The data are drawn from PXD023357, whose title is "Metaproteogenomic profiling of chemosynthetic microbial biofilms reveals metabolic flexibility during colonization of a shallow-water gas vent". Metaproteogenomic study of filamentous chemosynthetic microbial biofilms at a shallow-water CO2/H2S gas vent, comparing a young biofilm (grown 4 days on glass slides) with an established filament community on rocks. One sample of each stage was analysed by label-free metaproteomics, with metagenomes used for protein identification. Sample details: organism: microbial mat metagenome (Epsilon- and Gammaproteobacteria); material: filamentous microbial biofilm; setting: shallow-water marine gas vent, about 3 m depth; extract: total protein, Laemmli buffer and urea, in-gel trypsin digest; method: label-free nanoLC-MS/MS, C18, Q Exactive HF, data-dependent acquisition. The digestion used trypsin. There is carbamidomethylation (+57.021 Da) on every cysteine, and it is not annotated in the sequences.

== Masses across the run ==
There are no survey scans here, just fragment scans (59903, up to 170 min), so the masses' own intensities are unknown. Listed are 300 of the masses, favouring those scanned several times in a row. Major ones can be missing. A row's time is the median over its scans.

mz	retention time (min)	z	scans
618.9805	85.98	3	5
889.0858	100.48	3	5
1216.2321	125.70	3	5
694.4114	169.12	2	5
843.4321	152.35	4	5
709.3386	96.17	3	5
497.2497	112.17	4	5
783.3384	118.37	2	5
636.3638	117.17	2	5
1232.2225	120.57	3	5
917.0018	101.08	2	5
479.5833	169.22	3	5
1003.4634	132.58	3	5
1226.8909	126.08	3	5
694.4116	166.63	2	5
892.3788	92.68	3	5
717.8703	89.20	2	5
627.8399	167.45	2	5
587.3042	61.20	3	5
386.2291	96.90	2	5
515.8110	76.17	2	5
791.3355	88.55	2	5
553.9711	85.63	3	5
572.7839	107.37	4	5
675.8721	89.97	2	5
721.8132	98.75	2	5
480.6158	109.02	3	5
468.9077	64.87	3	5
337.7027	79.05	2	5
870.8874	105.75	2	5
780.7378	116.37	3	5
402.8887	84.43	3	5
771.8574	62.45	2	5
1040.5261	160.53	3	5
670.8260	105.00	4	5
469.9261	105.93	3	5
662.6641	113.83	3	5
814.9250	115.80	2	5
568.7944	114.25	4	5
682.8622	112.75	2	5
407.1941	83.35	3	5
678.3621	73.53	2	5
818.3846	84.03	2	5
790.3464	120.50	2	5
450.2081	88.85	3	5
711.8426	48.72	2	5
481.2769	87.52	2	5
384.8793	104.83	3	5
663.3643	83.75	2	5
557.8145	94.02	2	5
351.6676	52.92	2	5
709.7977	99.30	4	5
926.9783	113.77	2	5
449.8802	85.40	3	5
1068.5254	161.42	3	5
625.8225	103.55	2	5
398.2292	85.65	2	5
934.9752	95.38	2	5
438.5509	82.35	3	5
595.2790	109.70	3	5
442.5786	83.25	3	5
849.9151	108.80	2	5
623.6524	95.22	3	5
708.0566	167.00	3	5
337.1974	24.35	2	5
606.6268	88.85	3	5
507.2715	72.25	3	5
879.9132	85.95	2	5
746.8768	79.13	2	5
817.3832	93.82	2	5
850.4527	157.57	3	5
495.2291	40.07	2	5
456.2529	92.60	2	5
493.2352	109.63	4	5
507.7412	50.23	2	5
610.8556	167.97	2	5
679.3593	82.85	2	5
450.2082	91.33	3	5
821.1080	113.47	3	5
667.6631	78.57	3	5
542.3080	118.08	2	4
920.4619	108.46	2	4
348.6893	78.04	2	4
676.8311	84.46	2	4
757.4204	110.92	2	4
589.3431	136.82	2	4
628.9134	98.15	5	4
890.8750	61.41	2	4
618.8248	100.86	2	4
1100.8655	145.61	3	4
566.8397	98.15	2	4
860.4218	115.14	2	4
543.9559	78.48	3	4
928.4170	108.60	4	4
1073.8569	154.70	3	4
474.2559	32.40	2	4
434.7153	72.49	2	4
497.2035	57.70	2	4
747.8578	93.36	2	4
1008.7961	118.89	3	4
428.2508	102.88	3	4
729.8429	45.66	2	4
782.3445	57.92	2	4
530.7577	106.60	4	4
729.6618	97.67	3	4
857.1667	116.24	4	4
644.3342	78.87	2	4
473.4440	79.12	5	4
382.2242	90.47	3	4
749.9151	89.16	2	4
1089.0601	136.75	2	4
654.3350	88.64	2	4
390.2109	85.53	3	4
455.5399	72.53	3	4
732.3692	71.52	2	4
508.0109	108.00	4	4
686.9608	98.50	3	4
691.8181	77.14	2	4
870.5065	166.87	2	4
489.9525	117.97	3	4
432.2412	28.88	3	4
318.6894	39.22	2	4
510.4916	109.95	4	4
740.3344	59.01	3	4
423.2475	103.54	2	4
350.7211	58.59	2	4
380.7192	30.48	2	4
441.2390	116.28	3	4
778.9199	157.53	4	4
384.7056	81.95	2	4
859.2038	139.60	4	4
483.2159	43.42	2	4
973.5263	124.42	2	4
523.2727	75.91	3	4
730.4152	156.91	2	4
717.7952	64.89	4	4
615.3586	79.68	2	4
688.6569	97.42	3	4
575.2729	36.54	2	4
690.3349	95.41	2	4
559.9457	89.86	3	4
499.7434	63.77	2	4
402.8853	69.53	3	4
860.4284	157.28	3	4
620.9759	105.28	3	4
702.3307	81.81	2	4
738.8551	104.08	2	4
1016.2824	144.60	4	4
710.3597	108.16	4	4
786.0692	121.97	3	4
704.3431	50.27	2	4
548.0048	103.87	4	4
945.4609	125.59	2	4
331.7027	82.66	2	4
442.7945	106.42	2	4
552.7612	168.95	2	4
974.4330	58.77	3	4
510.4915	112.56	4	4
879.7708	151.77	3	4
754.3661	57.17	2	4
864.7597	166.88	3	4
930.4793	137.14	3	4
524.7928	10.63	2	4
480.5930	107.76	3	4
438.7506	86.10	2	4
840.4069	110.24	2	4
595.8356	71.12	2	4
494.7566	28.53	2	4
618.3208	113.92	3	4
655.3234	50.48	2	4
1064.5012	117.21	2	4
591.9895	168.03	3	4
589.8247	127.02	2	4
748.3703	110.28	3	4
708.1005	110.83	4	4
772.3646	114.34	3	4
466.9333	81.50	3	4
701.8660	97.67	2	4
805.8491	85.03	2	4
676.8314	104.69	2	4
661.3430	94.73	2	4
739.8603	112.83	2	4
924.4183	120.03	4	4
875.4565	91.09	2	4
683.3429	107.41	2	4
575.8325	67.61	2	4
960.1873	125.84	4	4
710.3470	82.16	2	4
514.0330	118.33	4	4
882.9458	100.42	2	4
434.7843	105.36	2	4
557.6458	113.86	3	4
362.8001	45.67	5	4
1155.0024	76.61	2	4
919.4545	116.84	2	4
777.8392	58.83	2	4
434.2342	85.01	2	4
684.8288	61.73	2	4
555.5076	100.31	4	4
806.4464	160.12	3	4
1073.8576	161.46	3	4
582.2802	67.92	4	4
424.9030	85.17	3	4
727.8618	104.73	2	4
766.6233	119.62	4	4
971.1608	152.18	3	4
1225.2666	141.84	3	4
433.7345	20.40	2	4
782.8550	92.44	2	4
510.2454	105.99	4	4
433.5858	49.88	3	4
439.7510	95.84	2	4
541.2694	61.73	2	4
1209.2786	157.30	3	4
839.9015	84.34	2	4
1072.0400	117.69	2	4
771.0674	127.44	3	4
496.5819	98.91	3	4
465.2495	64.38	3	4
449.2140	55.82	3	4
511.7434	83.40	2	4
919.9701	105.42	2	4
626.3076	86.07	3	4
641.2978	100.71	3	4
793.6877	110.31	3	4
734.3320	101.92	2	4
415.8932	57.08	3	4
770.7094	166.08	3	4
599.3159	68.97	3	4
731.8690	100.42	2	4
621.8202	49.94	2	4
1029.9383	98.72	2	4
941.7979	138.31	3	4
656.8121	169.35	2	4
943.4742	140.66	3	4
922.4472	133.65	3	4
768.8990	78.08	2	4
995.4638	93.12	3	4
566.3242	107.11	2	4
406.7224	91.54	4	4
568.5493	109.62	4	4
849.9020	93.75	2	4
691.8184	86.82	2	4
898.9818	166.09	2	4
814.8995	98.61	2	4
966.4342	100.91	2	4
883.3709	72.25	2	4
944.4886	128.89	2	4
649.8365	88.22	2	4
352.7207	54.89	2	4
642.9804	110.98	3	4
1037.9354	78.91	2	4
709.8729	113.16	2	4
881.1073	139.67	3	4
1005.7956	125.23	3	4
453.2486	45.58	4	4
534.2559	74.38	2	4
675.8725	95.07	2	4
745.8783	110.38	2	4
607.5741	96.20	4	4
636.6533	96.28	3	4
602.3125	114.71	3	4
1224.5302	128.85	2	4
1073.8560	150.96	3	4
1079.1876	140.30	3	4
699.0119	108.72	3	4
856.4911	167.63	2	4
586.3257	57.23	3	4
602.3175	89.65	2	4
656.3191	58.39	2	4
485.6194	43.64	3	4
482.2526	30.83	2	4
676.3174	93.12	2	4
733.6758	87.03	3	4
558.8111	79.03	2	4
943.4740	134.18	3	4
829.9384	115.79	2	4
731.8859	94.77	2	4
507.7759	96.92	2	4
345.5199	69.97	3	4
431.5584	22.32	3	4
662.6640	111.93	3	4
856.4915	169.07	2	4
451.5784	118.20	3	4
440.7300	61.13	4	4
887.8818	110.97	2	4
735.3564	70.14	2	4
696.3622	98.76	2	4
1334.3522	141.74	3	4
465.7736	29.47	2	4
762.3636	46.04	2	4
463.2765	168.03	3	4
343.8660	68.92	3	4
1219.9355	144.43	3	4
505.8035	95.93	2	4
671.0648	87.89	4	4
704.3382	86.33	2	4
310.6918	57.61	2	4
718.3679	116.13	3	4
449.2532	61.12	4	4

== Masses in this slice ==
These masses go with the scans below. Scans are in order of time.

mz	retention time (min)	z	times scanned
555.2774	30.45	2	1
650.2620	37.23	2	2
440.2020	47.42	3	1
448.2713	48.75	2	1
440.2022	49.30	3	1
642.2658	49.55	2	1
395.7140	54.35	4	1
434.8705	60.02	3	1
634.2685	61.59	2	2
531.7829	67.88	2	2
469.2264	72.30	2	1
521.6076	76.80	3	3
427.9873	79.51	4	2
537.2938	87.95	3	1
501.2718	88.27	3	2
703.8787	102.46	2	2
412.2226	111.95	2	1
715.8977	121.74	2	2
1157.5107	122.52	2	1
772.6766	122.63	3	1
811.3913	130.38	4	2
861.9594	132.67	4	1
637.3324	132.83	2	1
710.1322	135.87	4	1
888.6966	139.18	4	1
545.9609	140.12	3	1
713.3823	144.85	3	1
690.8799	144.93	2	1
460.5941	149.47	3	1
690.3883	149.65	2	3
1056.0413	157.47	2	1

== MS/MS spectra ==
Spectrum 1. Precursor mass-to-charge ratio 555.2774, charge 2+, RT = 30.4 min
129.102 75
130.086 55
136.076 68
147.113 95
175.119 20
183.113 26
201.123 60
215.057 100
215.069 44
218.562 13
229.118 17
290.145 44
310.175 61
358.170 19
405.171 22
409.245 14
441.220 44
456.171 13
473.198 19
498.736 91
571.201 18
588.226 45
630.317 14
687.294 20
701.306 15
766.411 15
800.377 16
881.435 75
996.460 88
Annotated peaks: 147.11 -> y1 | 310.18 -> y2 | 409.25 -> y3 | 766.41 -> y6 | 881.44 -> y7 | 441.22 -> y7++ | 996.46 -> y8 | 498.74 -> y8++ | 229.12 -> b2 | 701.31 -> b6 | 800.38 -> b7 | 129.10 -> y1-H2O | 130.09 -> y1-NH3 | 201.12 -> a2 | 358.17 -> internal-DNK | 473.20 -> internal-DDNK | 136.08 -> Y immonium
Putative peptide: IDDNKDVYK
Conf.: 0.98
Alternatives: -

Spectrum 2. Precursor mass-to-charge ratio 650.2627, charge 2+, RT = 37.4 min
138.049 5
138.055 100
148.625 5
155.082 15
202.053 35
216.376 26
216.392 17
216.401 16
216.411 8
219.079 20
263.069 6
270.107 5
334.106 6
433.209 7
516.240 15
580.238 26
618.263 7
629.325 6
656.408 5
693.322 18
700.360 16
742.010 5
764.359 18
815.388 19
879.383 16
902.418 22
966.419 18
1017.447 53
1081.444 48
Annotated peaks: 580.24 -> y4 | 693.32 -> y5 | 764.36 -> y6 | 879.38 -> y7 | 966.42 -> y8 | 1081.44 -> y9 | 219.08 -> b2 | 334.11 -> b3 | 516.24 -> y4-CH4SO | 629.33 -> y5-CH4SO | 700.36 -> y6-CH4SO | 815.39 -> y7-CH4SO | 902.42 -> y8-CH4SO | 1017.45 -> y9-CH4SO | 155.08 -> b2-CH4SO | 270.11 -> b3-CH4SO | 618.26 -> p-CH4SO++
Putative peptide: AM(ox)DSDAIEM(ox)ER
Conf.: 0.99
Alternatives: -

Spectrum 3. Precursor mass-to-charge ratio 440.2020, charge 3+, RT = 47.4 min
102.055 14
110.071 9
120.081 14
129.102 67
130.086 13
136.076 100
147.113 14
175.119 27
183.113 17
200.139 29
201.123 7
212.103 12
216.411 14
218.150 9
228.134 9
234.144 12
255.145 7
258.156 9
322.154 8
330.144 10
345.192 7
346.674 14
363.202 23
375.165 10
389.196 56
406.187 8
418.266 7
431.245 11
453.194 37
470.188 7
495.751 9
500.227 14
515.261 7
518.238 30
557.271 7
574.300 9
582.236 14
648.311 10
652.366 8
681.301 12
Annotated peaks: 175.12 -> y1 | 322.15 -> y2 | 453.19 -> y3 | 582.24 -> y4 | 200.14 -> b2 | 363.20 -> b3 | 574.30 -> b5 | 258.16 -> y2-CH4SO | 389.20 -> y3-CH4SO | 518.24 -> y4-CH4SO | 681.30 -> y5-CH4SO | 470.19 -> y7-NH3++ | 183.11 -> b2-NH3 | 345.19 -> b3-H2O | 557.27 -> b5-NH3 | 212.10 -> internal-PN | 375.17 -> internal-YPN | 102.06 -> E immonium | 136.08 -> Y immonium
Putative peptide: AKYPNYEMM(ox)R
Conf.: 0.90
Alternatives: AKYPNYEM(ox)MR 0.05

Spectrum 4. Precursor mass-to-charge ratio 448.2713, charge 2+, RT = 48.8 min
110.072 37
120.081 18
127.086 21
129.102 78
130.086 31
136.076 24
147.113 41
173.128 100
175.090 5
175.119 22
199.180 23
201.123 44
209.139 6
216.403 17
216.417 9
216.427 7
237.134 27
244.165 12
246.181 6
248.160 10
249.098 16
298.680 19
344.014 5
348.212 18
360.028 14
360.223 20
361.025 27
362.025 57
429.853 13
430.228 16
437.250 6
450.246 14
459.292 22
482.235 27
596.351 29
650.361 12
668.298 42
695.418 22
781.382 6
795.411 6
Annotated peaks: 147.11 -> y1 | 246.18 -> y2 | 360.22 -> y3 | 459.29 -> y4 | 596.35 -> y5 | 298.68 -> y5++ | 695.42 -> y6 | 348.21 -> y6++ | 201.12 -> b2 | 437.25 -> b4 | 650.36 -> b6 | 129.10 -> y1-H2O | 130.09 -> y1-NH3 | 173.13 -> a2 | 209.14 -> internal-VH-CO | 237.13 -> internal-VH | 450.25 -> internal-VHVN | 110.07 -> H immonium
Putative peptide: SLVHVNVK
Conf.: 0.99
Alternatives: -

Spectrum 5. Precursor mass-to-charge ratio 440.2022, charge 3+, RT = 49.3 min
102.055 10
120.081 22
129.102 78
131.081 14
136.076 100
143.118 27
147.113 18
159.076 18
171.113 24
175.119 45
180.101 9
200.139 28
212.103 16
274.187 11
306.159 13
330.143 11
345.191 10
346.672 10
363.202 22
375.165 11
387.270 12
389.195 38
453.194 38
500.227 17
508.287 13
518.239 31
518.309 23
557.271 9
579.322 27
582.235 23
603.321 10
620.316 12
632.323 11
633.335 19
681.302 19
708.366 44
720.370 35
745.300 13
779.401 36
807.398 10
The same precursor as scan 3, but 2 min later. A modification may sit on another residue here, which would move the fragments between the two sites. Recurring here: that scan's b2, b3, y1, y3 and y4.
Annotated peaks: 175.12 -> y1 | 306.16 -> y2 | 453.19 -> y3 | 582.24 -> y4 | 745.30 -> y5 | 200.14 -> b2 | 363.20 -> b3 | 389.20 -> y3-CH4SO | 518.24 -> y4-CH4SO | 681.30 -> y5-CH4SO | 345.19 -> b3-H2O | 557.27 -> b5-NH3 | 375.17 -> internal-YPN | 102.06 -> E immonium | 136.08 -> Y immonium
Putative peptide: AKYPNYEM(ox)MR
Conf.: 0.90
Alternatives: AKYPNYEMM(ox)R 0.10

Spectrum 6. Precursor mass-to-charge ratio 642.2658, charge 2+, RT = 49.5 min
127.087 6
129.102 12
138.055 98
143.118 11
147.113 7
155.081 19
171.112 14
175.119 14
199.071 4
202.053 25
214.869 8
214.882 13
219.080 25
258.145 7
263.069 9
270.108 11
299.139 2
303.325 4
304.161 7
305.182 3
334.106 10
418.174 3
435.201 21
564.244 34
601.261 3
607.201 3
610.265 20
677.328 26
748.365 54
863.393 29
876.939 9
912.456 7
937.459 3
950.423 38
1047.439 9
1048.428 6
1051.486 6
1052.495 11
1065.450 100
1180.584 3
Against scan 2, this peptide measures about 15.99 Da lighter. Shared peaks include that scan's b2 and b3. Moved by the same mass: scan 2's y4 to 564.24, y5 to 677.33, y6 to 748.37, y7 to 863.39, y8 to 950.42.
Annotated peaks: 175.12 -> y1 | 304.16 -> y2 | 435.20 -> y3 | 564.24 -> y4 | 677.33 -> y5 | 748.37 -> y6 | 863.39 -> y7 | 950.42 -> y8 | 1065.45 -> y9 | 219.08 -> b2 | 334.11 -> b3 | 607.20 -> b6 | 418.17 -> y3-NH3 | 1047.44 -> y9-H2O | 1048.43 -> y9-NH3 | 155.08 -> b2-CH4SO | 270.11 -> b3-CH4SO | 610.27 -> p-CH4SO++ | 263.07 -> internal-M(ox)D
Putative peptide: AM(ox)DSDAIEMER
Conf.: 0.99
Alternatives: -

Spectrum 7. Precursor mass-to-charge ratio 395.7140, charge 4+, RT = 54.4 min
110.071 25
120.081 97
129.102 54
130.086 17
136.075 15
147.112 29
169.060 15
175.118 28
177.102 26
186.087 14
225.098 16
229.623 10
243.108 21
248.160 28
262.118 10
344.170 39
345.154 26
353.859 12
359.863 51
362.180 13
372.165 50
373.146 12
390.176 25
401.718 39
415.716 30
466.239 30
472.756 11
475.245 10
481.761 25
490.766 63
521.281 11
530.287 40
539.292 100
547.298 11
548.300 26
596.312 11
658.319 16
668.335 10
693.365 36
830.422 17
Annotated peaks: 147.11 -> y1 | 248.16 -> y2 | 668.34 -> y6 | 490.77 -> y9++ | 539.29 -> y10++ | 359.86 -> y10+++ | 186.09 -> b2 | 243.11 -> b3 | 390.18 -> b4 | 129.10 -> y1-H2O | 130.09 -> y1-NH3 | 481.76 -> y9-H2O++ | 530.29 -> y10-H2O++ | 169.06 -> b2-NH3 | 225.10 -> b3-H2O | 372.17 -> b4-H2O | 373.15 -> b4-NH3 | 362.18 -> a4 | 262.12 -> internal-GGF | 110.07 -> H immonium | 120.08 -> F immonium
Putative peptide: QGGFIPGVRPGEHTK
Conf.: 0.99
Alternatives: -

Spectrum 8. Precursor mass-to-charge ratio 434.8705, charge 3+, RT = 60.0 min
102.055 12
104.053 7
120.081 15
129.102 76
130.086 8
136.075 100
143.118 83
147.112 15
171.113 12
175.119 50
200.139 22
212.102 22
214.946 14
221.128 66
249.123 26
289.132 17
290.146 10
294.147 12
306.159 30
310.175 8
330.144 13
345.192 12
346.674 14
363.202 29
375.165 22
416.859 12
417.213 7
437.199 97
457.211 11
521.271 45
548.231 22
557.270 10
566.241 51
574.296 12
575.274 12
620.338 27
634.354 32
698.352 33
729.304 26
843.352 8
Relative to scan 3, this peptide measures about 15.99 Da lighter. Shared peaks include scan 3's b2, b3, b5 and y1. Shifted by that mass: scan 3's y2 to 306.16, y3 to 437.20, y4 to 566.24.
Annotated peaks: 175.12 -> y1 | 306.16 -> y2 | 437.20 -> y3 | 566.24 -> y4 | 729.30 -> y5 | 843.35 -> y6 | 200.14 -> b2 | 363.20 -> b3 | 574.30 -> b5 | 289.13 -> y2-NH3 | 548.23 -> y4-H2O | 345.19 -> b3-H2O | 557.27 -> b5-NH3 | 212.10 -> internal-PN | 375.17 -> internal-YPN | 102.06 -> E immonium | 104.05 -> M immonium | 136.08 -> Y immonium
Putative peptide: AKYPNYEMMR
Conf.: 0.99
Alternatives: -

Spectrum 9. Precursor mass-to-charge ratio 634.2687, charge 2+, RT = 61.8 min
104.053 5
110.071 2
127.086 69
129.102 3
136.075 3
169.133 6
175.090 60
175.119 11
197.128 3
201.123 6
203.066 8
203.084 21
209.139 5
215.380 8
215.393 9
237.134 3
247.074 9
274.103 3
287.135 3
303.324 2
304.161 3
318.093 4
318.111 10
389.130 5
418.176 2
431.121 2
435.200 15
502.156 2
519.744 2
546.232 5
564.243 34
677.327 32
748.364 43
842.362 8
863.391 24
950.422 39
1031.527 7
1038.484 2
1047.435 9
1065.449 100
Compared with scan 6, the neutral mass is about 15.99 Da lighter. Shared peaks include that scan's y2, y3, y4, y5, y6, y7, y8 and y9. Moved by the same mass: scan 6's b2 to 203.08, b3 to 318.11.
Annotated peaks: 175.12 -> y1 | 304.16 -> y2 | 435.20 -> y3 | 564.24 -> y4 | 677.33 -> y5 | 748.36 -> y6 | 863.39 -> y7 | 950.42 -> y8 | 1065.45 -> y9 | 203.08 -> b2 | 318.11 -> b3 | 287.14 -> y2-NH3 | 418.18 -> y3-NH3 | 546.23 -> y4-H2O | 1047.44 -> y9-H2O | 502.16 -> b5-H2O | 175.09 -> a2 | 203.07 -> internal-DS | 247.07 -> internal-MD | 274.10 -> internal-SDA | 318.09 -> internal-DSD | 389.13 -> internal-DSDA | 104.05 -> M immonium
Putative peptide: AMDSDAIEMER
Conf.: 0.99
Alternatives: -

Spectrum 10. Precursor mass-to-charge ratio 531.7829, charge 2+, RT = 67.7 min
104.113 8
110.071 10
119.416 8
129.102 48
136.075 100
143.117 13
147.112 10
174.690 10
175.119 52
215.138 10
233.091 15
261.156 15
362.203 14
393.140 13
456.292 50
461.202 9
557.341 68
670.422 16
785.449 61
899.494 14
Annotated peaks: 175.12 -> y1 | 456.29 -> y4 | 557.34 -> y5 | 670.42 -> y6 | 785.45 -> y7 | 899.49 -> y8 | 393.14 -> b3 | 215.14 -> internal-IT | 136.08 -> Y immonium
Putative peptide: YNDITPALR
Conf.: 0.99
Alternatives: -

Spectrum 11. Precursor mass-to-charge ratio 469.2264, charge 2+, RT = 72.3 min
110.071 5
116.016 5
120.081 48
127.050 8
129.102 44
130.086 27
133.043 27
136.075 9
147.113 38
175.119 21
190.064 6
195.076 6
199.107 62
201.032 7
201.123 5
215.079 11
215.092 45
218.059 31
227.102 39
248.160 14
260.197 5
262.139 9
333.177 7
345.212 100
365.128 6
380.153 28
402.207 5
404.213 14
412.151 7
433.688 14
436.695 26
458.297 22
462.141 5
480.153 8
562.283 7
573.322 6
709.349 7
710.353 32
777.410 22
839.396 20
Annotated peaks: 147.11 -> y1 | 248.16 -> y2 | 345.21 -> y3 | 458.30 -> y4 | 573.32 -> y5 | 777.41 -> y7 | 218.06 -> b2 | 365.13 -> b3 | 480.15 -> b4 | 129.10 -> y1-H2O | 130.09 -> y1-NH3 | 462.14 -> b4-H2O | 133.04 -> a1 | 190.06 -> a2 | 199.11 -> internal-PT | 120.08 -> F immonium
Putative peptide: CGFDIPTK
Conf.: 0.99
Alternatives: -

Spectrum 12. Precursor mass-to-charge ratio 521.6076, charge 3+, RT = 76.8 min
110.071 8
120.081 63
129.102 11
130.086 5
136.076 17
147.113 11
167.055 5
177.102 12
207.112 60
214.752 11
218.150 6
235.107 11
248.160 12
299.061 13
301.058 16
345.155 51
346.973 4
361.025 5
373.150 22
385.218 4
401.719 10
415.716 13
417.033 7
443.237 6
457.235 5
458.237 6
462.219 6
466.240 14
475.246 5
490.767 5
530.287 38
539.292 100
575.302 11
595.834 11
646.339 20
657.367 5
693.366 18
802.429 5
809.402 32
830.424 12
Relative to scan 7, the neutral mass is about 17.03 Da lighter. Shared peaks include scan 7's y1, y2, y9++ and y10++. Shifted by that mass: that scan's b4 to 373.15.
Annotated peaks: 147.11 -> y1 | 248.16 -> y2 | 385.22 -> y3 | 490.77 -> y9++ | 539.29 -> y10++ | 595.83 -> y11++ | 373.15 -> b4 | 129.10 -> y1-H2O | 130.09 -> y1-NH3 | 530.29 -> y10-H2O++ | 345.16 -> a4 | 110.07 -> H immonium | 120.08 -> F immonium
Putative peptide: (pyro)-QGGFIPGVRPGEHTK
Conf.: 0.90
Alternatives: -

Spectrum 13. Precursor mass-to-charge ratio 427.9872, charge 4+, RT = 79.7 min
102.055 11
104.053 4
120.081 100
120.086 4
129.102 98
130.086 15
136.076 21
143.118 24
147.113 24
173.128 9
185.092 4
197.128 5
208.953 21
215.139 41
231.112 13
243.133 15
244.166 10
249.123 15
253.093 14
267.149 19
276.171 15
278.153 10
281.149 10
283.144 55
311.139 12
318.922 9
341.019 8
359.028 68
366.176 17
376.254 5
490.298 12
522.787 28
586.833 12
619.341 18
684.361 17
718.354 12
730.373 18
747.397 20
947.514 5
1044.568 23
Annotated peaks: 147.11 -> y1 | 376.25 -> y3 | 490.30 -> y4 | 619.34 -> y5 | 747.40 -> y6 | 947.51 -> y8 | 1044.57 -> y9 | 522.79 -> y9++ | 586.83 -> y10++ | 243.13 -> b2 | 129.10 -> y1-H2O | 130.09 -> y1-NH3 | 730.37 -> y6-NH3 | 215.14 -> a2 | 185.09 -> internal-PS | 276.17 -> internal-FK | 102.06 -> E immonium | 120.08 -> F immonium
Putative peptide: IEFFKPSIQENTKK
Conf.: 0.99
Alternatives: -

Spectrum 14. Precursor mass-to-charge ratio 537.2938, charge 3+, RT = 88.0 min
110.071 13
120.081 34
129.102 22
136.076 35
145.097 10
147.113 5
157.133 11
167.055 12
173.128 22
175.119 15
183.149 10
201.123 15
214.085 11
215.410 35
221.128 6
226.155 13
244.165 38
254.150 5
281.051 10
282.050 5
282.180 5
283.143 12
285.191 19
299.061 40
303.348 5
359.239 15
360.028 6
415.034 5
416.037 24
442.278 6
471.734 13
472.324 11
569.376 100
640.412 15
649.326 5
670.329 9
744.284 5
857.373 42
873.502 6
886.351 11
Annotated peaks: 175.12 -> y1 | 359.24 -> y3 | 472.32 -> y4 | 569.38 -> y5 | 285.19 -> y5++ | 640.41 -> y6 | 857.37 -> b8 | 201.12 -> a2 | 282.18 -> internal-LAP
Putative peptide: IDGREN(deam)GNLAPLAIR
Conf.: 0.60
Alternatives: IDGRENGN(deam)LAPLAIR 0.25

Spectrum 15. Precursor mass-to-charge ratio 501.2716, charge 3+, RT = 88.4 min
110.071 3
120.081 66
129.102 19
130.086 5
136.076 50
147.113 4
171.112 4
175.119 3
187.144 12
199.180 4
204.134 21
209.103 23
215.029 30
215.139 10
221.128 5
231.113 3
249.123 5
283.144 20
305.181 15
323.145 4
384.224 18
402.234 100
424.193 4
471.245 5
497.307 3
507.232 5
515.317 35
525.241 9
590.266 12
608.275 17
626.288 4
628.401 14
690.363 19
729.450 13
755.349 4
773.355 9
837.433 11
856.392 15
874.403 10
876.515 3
Annotated peaks: 147.11 -> y1 | 204.13 -> y2 | 305.18 -> y3 | 402.23 -> y4 | 515.32 -> y5 | 628.40 -> y6 | 729.45 -> y7 | 876.52 -> y8 | 209.10 -> b2 | 323.15 -> b3 | 424.19 -> b4 | 525.24 -> b5 | 626.29 -> b6 | 773.36 -> b7 | 874.40 -> b8 | 129.10 -> y1-H2O | 130.09 -> y1-NH3 | 384.22 -> y4-H2O | 497.31 -> y5-H2O | 507.23 -> b5-H2O | 608.28 -> b6-H2O | 755.35 -> b7-H2O | 856.39 -> b8-H2O | 187.14 -> internal-TI-CO | 215.14 -> internal-TI | 221.13 -> internal-TF-CO | 231.11 -> internal-TF-H2O | 249.12 -> internal-TF | 110.07 -> H immonium | 120.08 -> F immonium
Putative peptide: AHNTTTFTIIPTGK
Conf.: 0.99
Alternatives: -

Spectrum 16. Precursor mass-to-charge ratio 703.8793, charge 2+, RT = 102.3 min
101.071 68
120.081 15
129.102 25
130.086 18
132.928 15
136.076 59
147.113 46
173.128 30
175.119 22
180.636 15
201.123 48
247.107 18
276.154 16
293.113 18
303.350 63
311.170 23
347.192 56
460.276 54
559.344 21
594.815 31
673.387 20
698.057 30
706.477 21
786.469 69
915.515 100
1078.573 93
Annotated peaks: 147.11 -> y1 | 276.15 -> y2 | 347.19 -> y3 | 460.28 -> y4 | 559.34 -> y5 | 673.39 -> y6 | 786.47 -> y7 | 915.52 -> y8 | 1078.57 -> y9 | 201.12 -> b2 | 129.10 -> y1-H2O | 130.09 -> y1-NH3 | 594.82 -> y10-H2O++ | 311.17 -> b3-H2O | 173.13 -> a2 | 293.11 -> internal-YE | 101.07 -> Q immonium | 136.08 -> Y immonium
Putative peptide: LSQYELNVIAEK
Conf.: 0.99
Alternatives: -

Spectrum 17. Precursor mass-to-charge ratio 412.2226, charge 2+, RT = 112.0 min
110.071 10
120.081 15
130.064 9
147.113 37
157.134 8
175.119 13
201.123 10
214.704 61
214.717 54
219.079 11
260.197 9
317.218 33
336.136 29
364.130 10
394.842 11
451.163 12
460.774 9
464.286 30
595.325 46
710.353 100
Annotated peaks: 147.11 -> y1 | 260.20 -> y2 | 317.22 -> y3 | 464.29 -> y4 | 595.33 -> y5 | 710.35 -> y6 | 201.12 -> a2 | 336.14 -> internal-MFG | 451.16 -> internal-DMFG | 120.08 -> F immonium
Putative peptide: IDMFGIK
Conf.: 0.98
Alternatives: -

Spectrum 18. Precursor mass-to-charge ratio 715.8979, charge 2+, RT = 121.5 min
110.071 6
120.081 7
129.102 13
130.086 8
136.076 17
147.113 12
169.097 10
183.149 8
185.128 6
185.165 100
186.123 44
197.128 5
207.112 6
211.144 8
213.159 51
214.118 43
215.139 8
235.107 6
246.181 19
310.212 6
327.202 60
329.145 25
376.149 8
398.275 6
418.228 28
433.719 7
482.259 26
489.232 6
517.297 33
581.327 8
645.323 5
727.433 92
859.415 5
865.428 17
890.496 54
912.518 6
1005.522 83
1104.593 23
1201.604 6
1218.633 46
Annotated peaks: 147.11 -> y1 | 246.18 -> y2 | 418.23 -> y4 | 517.30 -> y5 | 727.43 -> y7 | 890.50 -> y8 | 1005.52 -> y9 | 1104.59 -> y10 | 1218.63 -> y11 | 213.16 -> b2 | 327.20 -> b3 | 129.10 -> y1-H2O | 130.09 -> y1-NH3 | 1201.60 -> y11-NH3 | 185.17 -> a2 | 183.15 -> internal-PI-CO | 186.12 -> internal-VN-CO | 211.14 -> internal-PI | 214.12 -> internal-VN | 310.21 -> internal-PIV | 329.15 -> internal-NVD | 376.15 -> internal-DYP | 482.26 -> internal-PIVGD | 489.23 -> internal-DYPI | 581.33 -> internal-PIVGDV | 136.08 -> Y immonium
Putative peptide: LVNVDYPIVGDVK
Conf.: 0.99
Alternatives: -

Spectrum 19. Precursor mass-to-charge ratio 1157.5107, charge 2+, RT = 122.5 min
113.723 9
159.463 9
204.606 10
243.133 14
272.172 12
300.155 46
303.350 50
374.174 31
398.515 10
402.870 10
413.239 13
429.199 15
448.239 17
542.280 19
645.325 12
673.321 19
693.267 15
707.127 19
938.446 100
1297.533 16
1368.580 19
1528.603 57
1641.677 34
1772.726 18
Annotated peaks: 448.24 -> y4 | 938.45 -> y8 | 1297.53 -> y11 | 1368.58 -> y12 | 1528.60 -> y13 | 1641.68 -> y14 | 1772.73 -> y15 | 300.16 -> b3 | 413.24 -> b4 | 542.28 -> b5 | 673.32 -> b6 | 645.33 -> a6 | 243.13 -> internal-EL | 374.17 -> internal-LEM | 429.20 -> internal-GELE | 693.27 -> internal-PTYESD
Putative peptide: LGELEMICADEDPTYESDVK
Conf.: 0.90
Alternatives: -

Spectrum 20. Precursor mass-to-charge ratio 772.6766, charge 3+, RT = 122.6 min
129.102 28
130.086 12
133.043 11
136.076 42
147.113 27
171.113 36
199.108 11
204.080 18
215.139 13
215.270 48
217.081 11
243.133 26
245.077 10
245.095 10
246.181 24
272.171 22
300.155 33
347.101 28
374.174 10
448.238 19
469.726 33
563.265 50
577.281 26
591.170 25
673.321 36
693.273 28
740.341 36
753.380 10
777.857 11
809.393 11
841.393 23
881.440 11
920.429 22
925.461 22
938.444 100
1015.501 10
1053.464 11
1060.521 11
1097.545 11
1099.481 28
Annotated peaks: 147.11 -> y1 | 246.18 -> y2 | 448.24 -> y4 | 577.28 -> y5 | 740.34 -> y6 | 841.39 -> y7 | 938.44 -> y8 | 469.73 -> y8++ | 1053.46 -> y9 | 171.11 -> b2 | 300.16 -> b3 | 673.32 -> b6 | 129.10 -> y1-H2O | 130.09 -> y1-NH3 | 920.43 -> y8-H2O | 199.11 -> internal-PT | 215.14 -> internal-EL-CO | 217.08 -> internal-ES | 243.13 -> internal-EL | 245.08 -> internal-DE | 347.10 -> internal-CAD | 374.17 -> internal-LEM | 693.27 -> internal-PTYESD | 133.04 -> C(cam) immonium | 136.08 -> Y immonium
Putative peptide: LGELEMICADEDPTYESDVK picked at isotope +2
Conf.: 0.99
Alternatives: -

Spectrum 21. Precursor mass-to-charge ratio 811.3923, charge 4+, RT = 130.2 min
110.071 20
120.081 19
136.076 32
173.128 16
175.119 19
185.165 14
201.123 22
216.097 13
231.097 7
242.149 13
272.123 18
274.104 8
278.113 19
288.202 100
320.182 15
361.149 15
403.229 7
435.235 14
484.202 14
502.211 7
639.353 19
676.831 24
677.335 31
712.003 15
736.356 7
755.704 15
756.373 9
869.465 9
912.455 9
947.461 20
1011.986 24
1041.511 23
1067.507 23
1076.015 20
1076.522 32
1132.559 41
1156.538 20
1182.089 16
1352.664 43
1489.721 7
Annotated peaks: 175.12 -> y1 | 288.20 -> y2 | 403.23 -> y3 | 639.35 -> y5 | 320.18 -> y5++ | 869.47 -> y7 | 435.24 -> y7++ | 1041.51 -> y9 | 272.12 -> b3 | 502.21 -> b5 | 1076.52 -> b10 | 484.20 -> b5-H2O | 173.13 -> internal-TV-CO | 201.12 -> internal-TV | 216.10 -> internal-NT | 231.10 -> internal-TE | 242.15 -> internal-IQ | 274.10 -> internal-GDT | 110.07 -> H immonium | 120.08 -> F immonium | 136.08 -> Y immonium
Putative peptide: VGDTEFNTVIQEYQLHP(ox)VNGDVMHVDLR picked at isotope +1
Conf.: 0.45
Alternatives: VGDTEFNTVIQEYQLH(ox)PVNGDVMHVDLR picked at isotope +1 0.40

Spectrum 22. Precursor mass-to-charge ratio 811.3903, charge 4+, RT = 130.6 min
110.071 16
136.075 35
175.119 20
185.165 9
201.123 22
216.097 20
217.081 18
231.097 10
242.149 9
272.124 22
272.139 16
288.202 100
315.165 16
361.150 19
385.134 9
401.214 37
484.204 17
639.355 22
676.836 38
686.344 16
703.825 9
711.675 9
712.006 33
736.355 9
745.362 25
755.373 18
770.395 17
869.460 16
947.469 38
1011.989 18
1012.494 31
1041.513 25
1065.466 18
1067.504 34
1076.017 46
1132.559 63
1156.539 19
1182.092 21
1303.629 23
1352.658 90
Annotated peaks: 175.12 -> y1 | 288.20 -> y2 | 639.36 -> y5 | 770.40 -> y6 | 869.46 -> y7 | 1041.51 -> y9 | 272.12 -> b3 | 484.20 -> b5-H2O | 315.17 -> internal-NTV | 110.07 -> H immonium | 136.08 -> Y immonium
Putative peptide: VGDTEFNTVIQEYQLHP(ox)VNGDVMHVDLR picked at isotope +1
Conf.: 0.20
Alternatives: VGDTEFNTVIQEYQLH(ox)PVNGDVMHVDLR picked at isotope +1 0.20; VGDTEFNTVIQEYQLHPVN(deam)GDVM(ox)HVDLR 0.15

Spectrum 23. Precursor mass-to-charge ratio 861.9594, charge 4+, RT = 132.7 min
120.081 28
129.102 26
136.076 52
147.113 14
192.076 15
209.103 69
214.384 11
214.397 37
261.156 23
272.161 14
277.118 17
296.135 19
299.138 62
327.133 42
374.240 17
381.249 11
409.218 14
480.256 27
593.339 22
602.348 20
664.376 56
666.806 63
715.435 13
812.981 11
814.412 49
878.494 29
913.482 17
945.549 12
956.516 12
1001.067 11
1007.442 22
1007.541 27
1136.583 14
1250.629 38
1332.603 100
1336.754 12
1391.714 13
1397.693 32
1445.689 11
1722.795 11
Annotated peaks: no assignments
Putative peptide: none found

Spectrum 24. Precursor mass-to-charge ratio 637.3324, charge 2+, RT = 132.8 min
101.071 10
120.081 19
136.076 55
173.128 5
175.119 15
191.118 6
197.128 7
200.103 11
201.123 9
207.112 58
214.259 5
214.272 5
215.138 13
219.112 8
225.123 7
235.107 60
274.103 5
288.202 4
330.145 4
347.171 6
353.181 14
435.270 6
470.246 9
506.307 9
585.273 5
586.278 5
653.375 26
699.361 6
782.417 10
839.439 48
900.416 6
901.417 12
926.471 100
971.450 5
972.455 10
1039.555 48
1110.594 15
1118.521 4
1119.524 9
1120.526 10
Annotated peaks: 175.12 -> y1 | 288.20 -> y2 | 435.27 -> y3 | 506.31 -> y4 | 653.38 -> y5 | 782.42 -> y6 | 839.44 -> y7 | 926.47 -> y8 | 1039.56 -> y9 | 1110.59 -> y10 | 235.11 -> b2 | 207.11 -> a2 | 173.13 -> internal-LS-CO | 191.12 -> internal-FA-CO | 201.12 -> internal-LS | 219.11 -> internal-FA | 274.10 -> internal-SGE | 120.08 -> F immonium | 136.08 -> Y immonium
Putative peptide: YALSGEFAFIR
Conf.: 0.99
Alternatives: -
Probable co-eluting peptide: ELQAFAQFASDLDAHSR, 3+, precursor 635.97. Ions: 470.25 -> y4 | 585.27 -> y5 | 900.42 -> y8 | 971.45 -> y9 | 1118.52 -> y10

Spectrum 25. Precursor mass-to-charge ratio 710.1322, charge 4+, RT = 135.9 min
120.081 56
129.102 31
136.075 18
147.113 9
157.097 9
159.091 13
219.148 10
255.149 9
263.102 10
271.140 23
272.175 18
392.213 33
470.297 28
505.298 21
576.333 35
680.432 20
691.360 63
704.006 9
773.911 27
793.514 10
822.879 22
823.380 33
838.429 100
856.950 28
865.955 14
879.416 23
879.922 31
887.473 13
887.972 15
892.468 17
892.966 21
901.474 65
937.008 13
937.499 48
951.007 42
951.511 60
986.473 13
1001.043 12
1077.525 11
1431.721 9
Annotated peaks: no assignments
Putative peptide: unidentified

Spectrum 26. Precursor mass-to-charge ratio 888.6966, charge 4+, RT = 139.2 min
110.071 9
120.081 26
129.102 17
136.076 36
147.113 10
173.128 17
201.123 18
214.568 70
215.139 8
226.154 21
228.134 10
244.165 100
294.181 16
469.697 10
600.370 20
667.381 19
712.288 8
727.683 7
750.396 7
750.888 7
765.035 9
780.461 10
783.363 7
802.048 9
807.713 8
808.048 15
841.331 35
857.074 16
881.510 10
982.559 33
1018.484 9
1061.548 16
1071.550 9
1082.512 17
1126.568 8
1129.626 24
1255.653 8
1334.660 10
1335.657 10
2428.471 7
Annotated peaks: 147.11 -> y1 | 244.17 -> y2 | 667.38 -> y5 | 780.46 -> y6 | 881.51 -> y7 | 982.56 -> y8 | 1129.63 -> y9 | 750.89 -> y13++ | 215.14 -> b2 | 807.71 -> b22+++ | 129.10 -> y1-H2O | 226.15 -> y2-H2O | 173.13 -> internal-IS-CO | 201.12 -> internal-IS | 110.07 -> H immonium | 120.08 -> F immonium | 136.08 -> Y immonium | 808.05 -> b22+++ M+1
Putative peptide: TISHGDDEPLTYLHNKVEGANEFTTLFYIPK picked at isotope +2
Conf.: 0.90
Alternatives: -

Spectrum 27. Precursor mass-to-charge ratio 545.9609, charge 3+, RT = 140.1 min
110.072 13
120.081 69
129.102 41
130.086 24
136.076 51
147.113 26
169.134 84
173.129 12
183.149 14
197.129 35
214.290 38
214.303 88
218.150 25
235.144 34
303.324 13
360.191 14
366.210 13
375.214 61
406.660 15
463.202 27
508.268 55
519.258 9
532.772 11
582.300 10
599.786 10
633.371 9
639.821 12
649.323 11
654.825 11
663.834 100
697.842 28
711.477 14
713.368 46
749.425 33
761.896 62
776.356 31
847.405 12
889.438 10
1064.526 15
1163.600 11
Annotated peaks: 147.11 -> y1 | 218.15 -> y2 | 711.48 -> y7 | 1064.53 -> y10 | 532.77 -> y10++ | 1163.60 -> y11 | 582.30 -> y11++ | 663.83 -> y12++ | 713.37 -> y13++ | 761.90 -> y14++ | 508.27 -> y14+++ | 129.10 -> y1-H2O | 130.09 -> y1-NH3 | 654.83 -> y12-H2O++ | 183.15 -> a2 | 360.19 -> internal-PVY | 136.08 -> Y immonium
Putative peptide: LPVYVAEDPLLAVAK with a calcium ion in place of two protons (+37.947 Da) (unlocalised)
Conf.: 0.90
Alternatives: -

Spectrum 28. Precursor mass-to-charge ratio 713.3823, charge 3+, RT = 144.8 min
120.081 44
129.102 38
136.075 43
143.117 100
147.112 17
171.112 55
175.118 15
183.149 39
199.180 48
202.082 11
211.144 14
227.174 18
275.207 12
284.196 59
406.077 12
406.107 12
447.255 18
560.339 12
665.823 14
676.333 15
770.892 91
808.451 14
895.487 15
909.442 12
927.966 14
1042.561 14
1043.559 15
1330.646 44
Annotated peaks: 147.11 -> y1 | 275.21 -> y2 | 447.26 -> y4 | 560.34 -> y5 | 808.45 -> y7 | 895.49 -> y8 | 1042.56 -> y9 | 1330.65 -> y11 | 665.82 -> y11++ | 770.89 -> y13++ | 927.97 -> y16++ | 171.11 -> b2 | 284.20 -> b3 | 129.10 -> y1-H2O | 143.12 -> a2 | 183.15 -> internal-PI-CO | 199.18 -> internal-IL-CO | 202.08 -> internal-SN | 211.14 -> internal-PI | 227.17 -> internal-IL | 120.08 -> F immonium | 1043.56 -> y9 M+1
Putative peptide: GILLSNPICQFSTFIGDKK
Conf.: 0.99
Alternatives: -

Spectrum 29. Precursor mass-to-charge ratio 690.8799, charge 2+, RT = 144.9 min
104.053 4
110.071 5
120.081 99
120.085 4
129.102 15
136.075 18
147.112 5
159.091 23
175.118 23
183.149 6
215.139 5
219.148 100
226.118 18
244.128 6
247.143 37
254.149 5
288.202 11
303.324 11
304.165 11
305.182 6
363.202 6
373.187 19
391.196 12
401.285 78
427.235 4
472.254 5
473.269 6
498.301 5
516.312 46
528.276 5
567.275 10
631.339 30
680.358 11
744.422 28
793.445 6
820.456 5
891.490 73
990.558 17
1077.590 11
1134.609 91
Annotated peaks: 175.12 -> y1 | 288.20 -> y2 | 401.29 -> y3 | 516.31 -> y4 | 631.34 -> y5 | 744.42 -> y6 | 891.49 -> y7 | 990.56 -> y8 | 1077.59 -> y9 | 1134.61 -> y10 | 247.14 -> b2 | 304.17 -> b3 | 391.20 -> b4 | 498.30 -> y4-H2O | 373.19 -> b4-H2O | 472.25 -> b5-H2O | 219.15 -> a2 | 363.20 -> a4 | 226.12 -> internal-VGS-H2O | 244.13 -> internal-VGS | 120.08 -> F immonium
Putative peptide: FVGSVFIDN(deam)LLR
Conf.: 0.99
Alternatives: -

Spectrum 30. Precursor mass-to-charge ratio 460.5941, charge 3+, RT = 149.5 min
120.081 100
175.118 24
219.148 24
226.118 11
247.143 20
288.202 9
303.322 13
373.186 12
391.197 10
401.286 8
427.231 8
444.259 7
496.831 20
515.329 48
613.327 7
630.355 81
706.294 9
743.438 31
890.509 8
Against scan 29, the neutral mass is about 0.98 Da lighter. Recurring here: scan 29's b2, b4, y1, y2 and y3. Moved by the same mass: scan 29's y4 to 515.33, y5 to 630.36, y6 to 743.44, y7 to 890.51.
Annotated peaks: 175.12 -> y1 | 288.20 -> y2 | 401.29 -> y3 | 515.33 -> y4 | 630.36 -> y5 | 743.44 -> y6 | 890.51 -> y7 | 247.14 -> b2 | 391.20 -> b4 | 613.33 -> y5-NH3 | 373.19 -> b4-H2O | 219.15 -> a2 | 120.08 -> F immonium
Putative peptide: FVGSVFIDNLLR
Conf.: 0.99
Alternatives: -

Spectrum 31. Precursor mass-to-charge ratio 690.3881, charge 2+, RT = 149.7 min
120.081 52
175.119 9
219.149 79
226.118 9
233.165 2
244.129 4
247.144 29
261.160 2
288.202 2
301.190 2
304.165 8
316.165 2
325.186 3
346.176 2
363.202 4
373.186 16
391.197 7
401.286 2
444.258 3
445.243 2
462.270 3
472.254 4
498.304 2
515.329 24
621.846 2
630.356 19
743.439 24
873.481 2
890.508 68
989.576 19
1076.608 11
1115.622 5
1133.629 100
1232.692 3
The same neutral mass as scan 30, at another charge and at about the same time. The peaks in common include scan 30's b4, y1, y2, y3, y4, y5, y6 and y7.
Annotated peaks: 175.12 -> y1 | 288.20 -> y2 | 401.29 -> y3 | 515.33 -> y4 | 630.36 -> y5 | 743.44 -> y6 | 890.51 -> y7 | 989.58 -> y8 | 1076.61 -> y9 | 1133.63 -> y10 | 1232.69 -> y11 | 247.14 -> b2 | 304.17 -> b3 | 391.20 -> b4 | 498.30 -> y4-NH3 | 873.48 -> y7-NH3 | 1115.62 -> y10-H2O | 373.19 -> b4-H2O | 472.25 -> b5-H2O | 219.15 -> a2 | 363.20 -> a4 | 226.12 -> internal-VGS-H2O | 233.17 -> internal-FI-CO | 244.13 -> internal-VGS | 261.16 -> internal-FI | 120.08 -> F immonium
Putative peptide: FVGSVFIDNLLR
Conf.: 0.99
Alternatives: -

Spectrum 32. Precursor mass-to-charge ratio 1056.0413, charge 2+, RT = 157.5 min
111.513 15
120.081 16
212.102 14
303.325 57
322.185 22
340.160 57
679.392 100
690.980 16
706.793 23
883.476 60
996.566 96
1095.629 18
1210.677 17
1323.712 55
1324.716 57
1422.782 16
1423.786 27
Annotated peaks: 322.19 -> y2 | 679.39 -> y5 | 883.48 -> y7 | 996.57 -> y8 | 1095.63 -> y9 | 1323.71 -> y11 | 1422.78 -> y12 | 212.10 -> internal-PN | 340.16 -> internal-PNQ | 120.08 -> F immonium | 1324.72 -> y11 M+1 | 1423.79 -> y12 M+1
Putative peptide: SDFPNQVNNVLGFPFIFR
Conf.: 0.90
Alternatives: -

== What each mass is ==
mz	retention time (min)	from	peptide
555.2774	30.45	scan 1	IDDNKDVYK
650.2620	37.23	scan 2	AM(ox)DSDAIEM(ox)ER
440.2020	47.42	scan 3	AKYPNYEMM(ox)R (site uncertain)
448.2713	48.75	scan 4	SLVHVNVK
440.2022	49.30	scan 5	AKYPNYEM(ox)MR (site uncertain)
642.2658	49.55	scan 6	AM(ox)DSDAIEMER
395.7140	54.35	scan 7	QGGFIPGVRPGEHTK
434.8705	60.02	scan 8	AKYPNYEMMR
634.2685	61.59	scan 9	AMDSDAIEMER
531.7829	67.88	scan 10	YNDITPALR
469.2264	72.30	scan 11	CGFDIPTK
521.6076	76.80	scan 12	(pyro)-QGGFIPGVRPGEHTK
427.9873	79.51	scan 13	IEFFKPSIQENTKK
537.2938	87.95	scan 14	IDGREN(deam)GNLAPLAIR (site uncertain)
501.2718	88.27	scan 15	AHNTTTFTIIPTGK
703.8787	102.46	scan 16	LSQYELNVIAEK
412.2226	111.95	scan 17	IDMFGIK
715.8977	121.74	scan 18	LVNVDYPIVGDVK
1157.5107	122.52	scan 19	LGELEMICADEDPTYESDVK
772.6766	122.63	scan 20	LGELEMICADEDPTYESDVK picked at isotope +2
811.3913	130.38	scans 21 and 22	VGDTEFNTVIQEYQLHP(ox)VNGDVMHVDLR picked at isotope +1 (site uncertain)
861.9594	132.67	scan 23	not assigned
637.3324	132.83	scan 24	YALSGEFAFIR
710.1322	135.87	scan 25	not assigned
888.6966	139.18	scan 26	TISHGDDEPLTYLHNKVEGANEFTTLFYIPK picked at isotope +2
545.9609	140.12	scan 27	LPVYVAEDPLLAVAK plus a calcium ion in place of two protons (+37.947 Da), site not determined
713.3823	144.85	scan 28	GILLSNPICQFSTFIGDKK
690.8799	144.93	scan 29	FVGSVFIDN(deam)LLR
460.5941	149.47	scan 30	FVGSVFIDNLLR
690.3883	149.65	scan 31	FVGSVFIDNLLR
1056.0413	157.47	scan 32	SDFPNQVNNVLGFPFIFR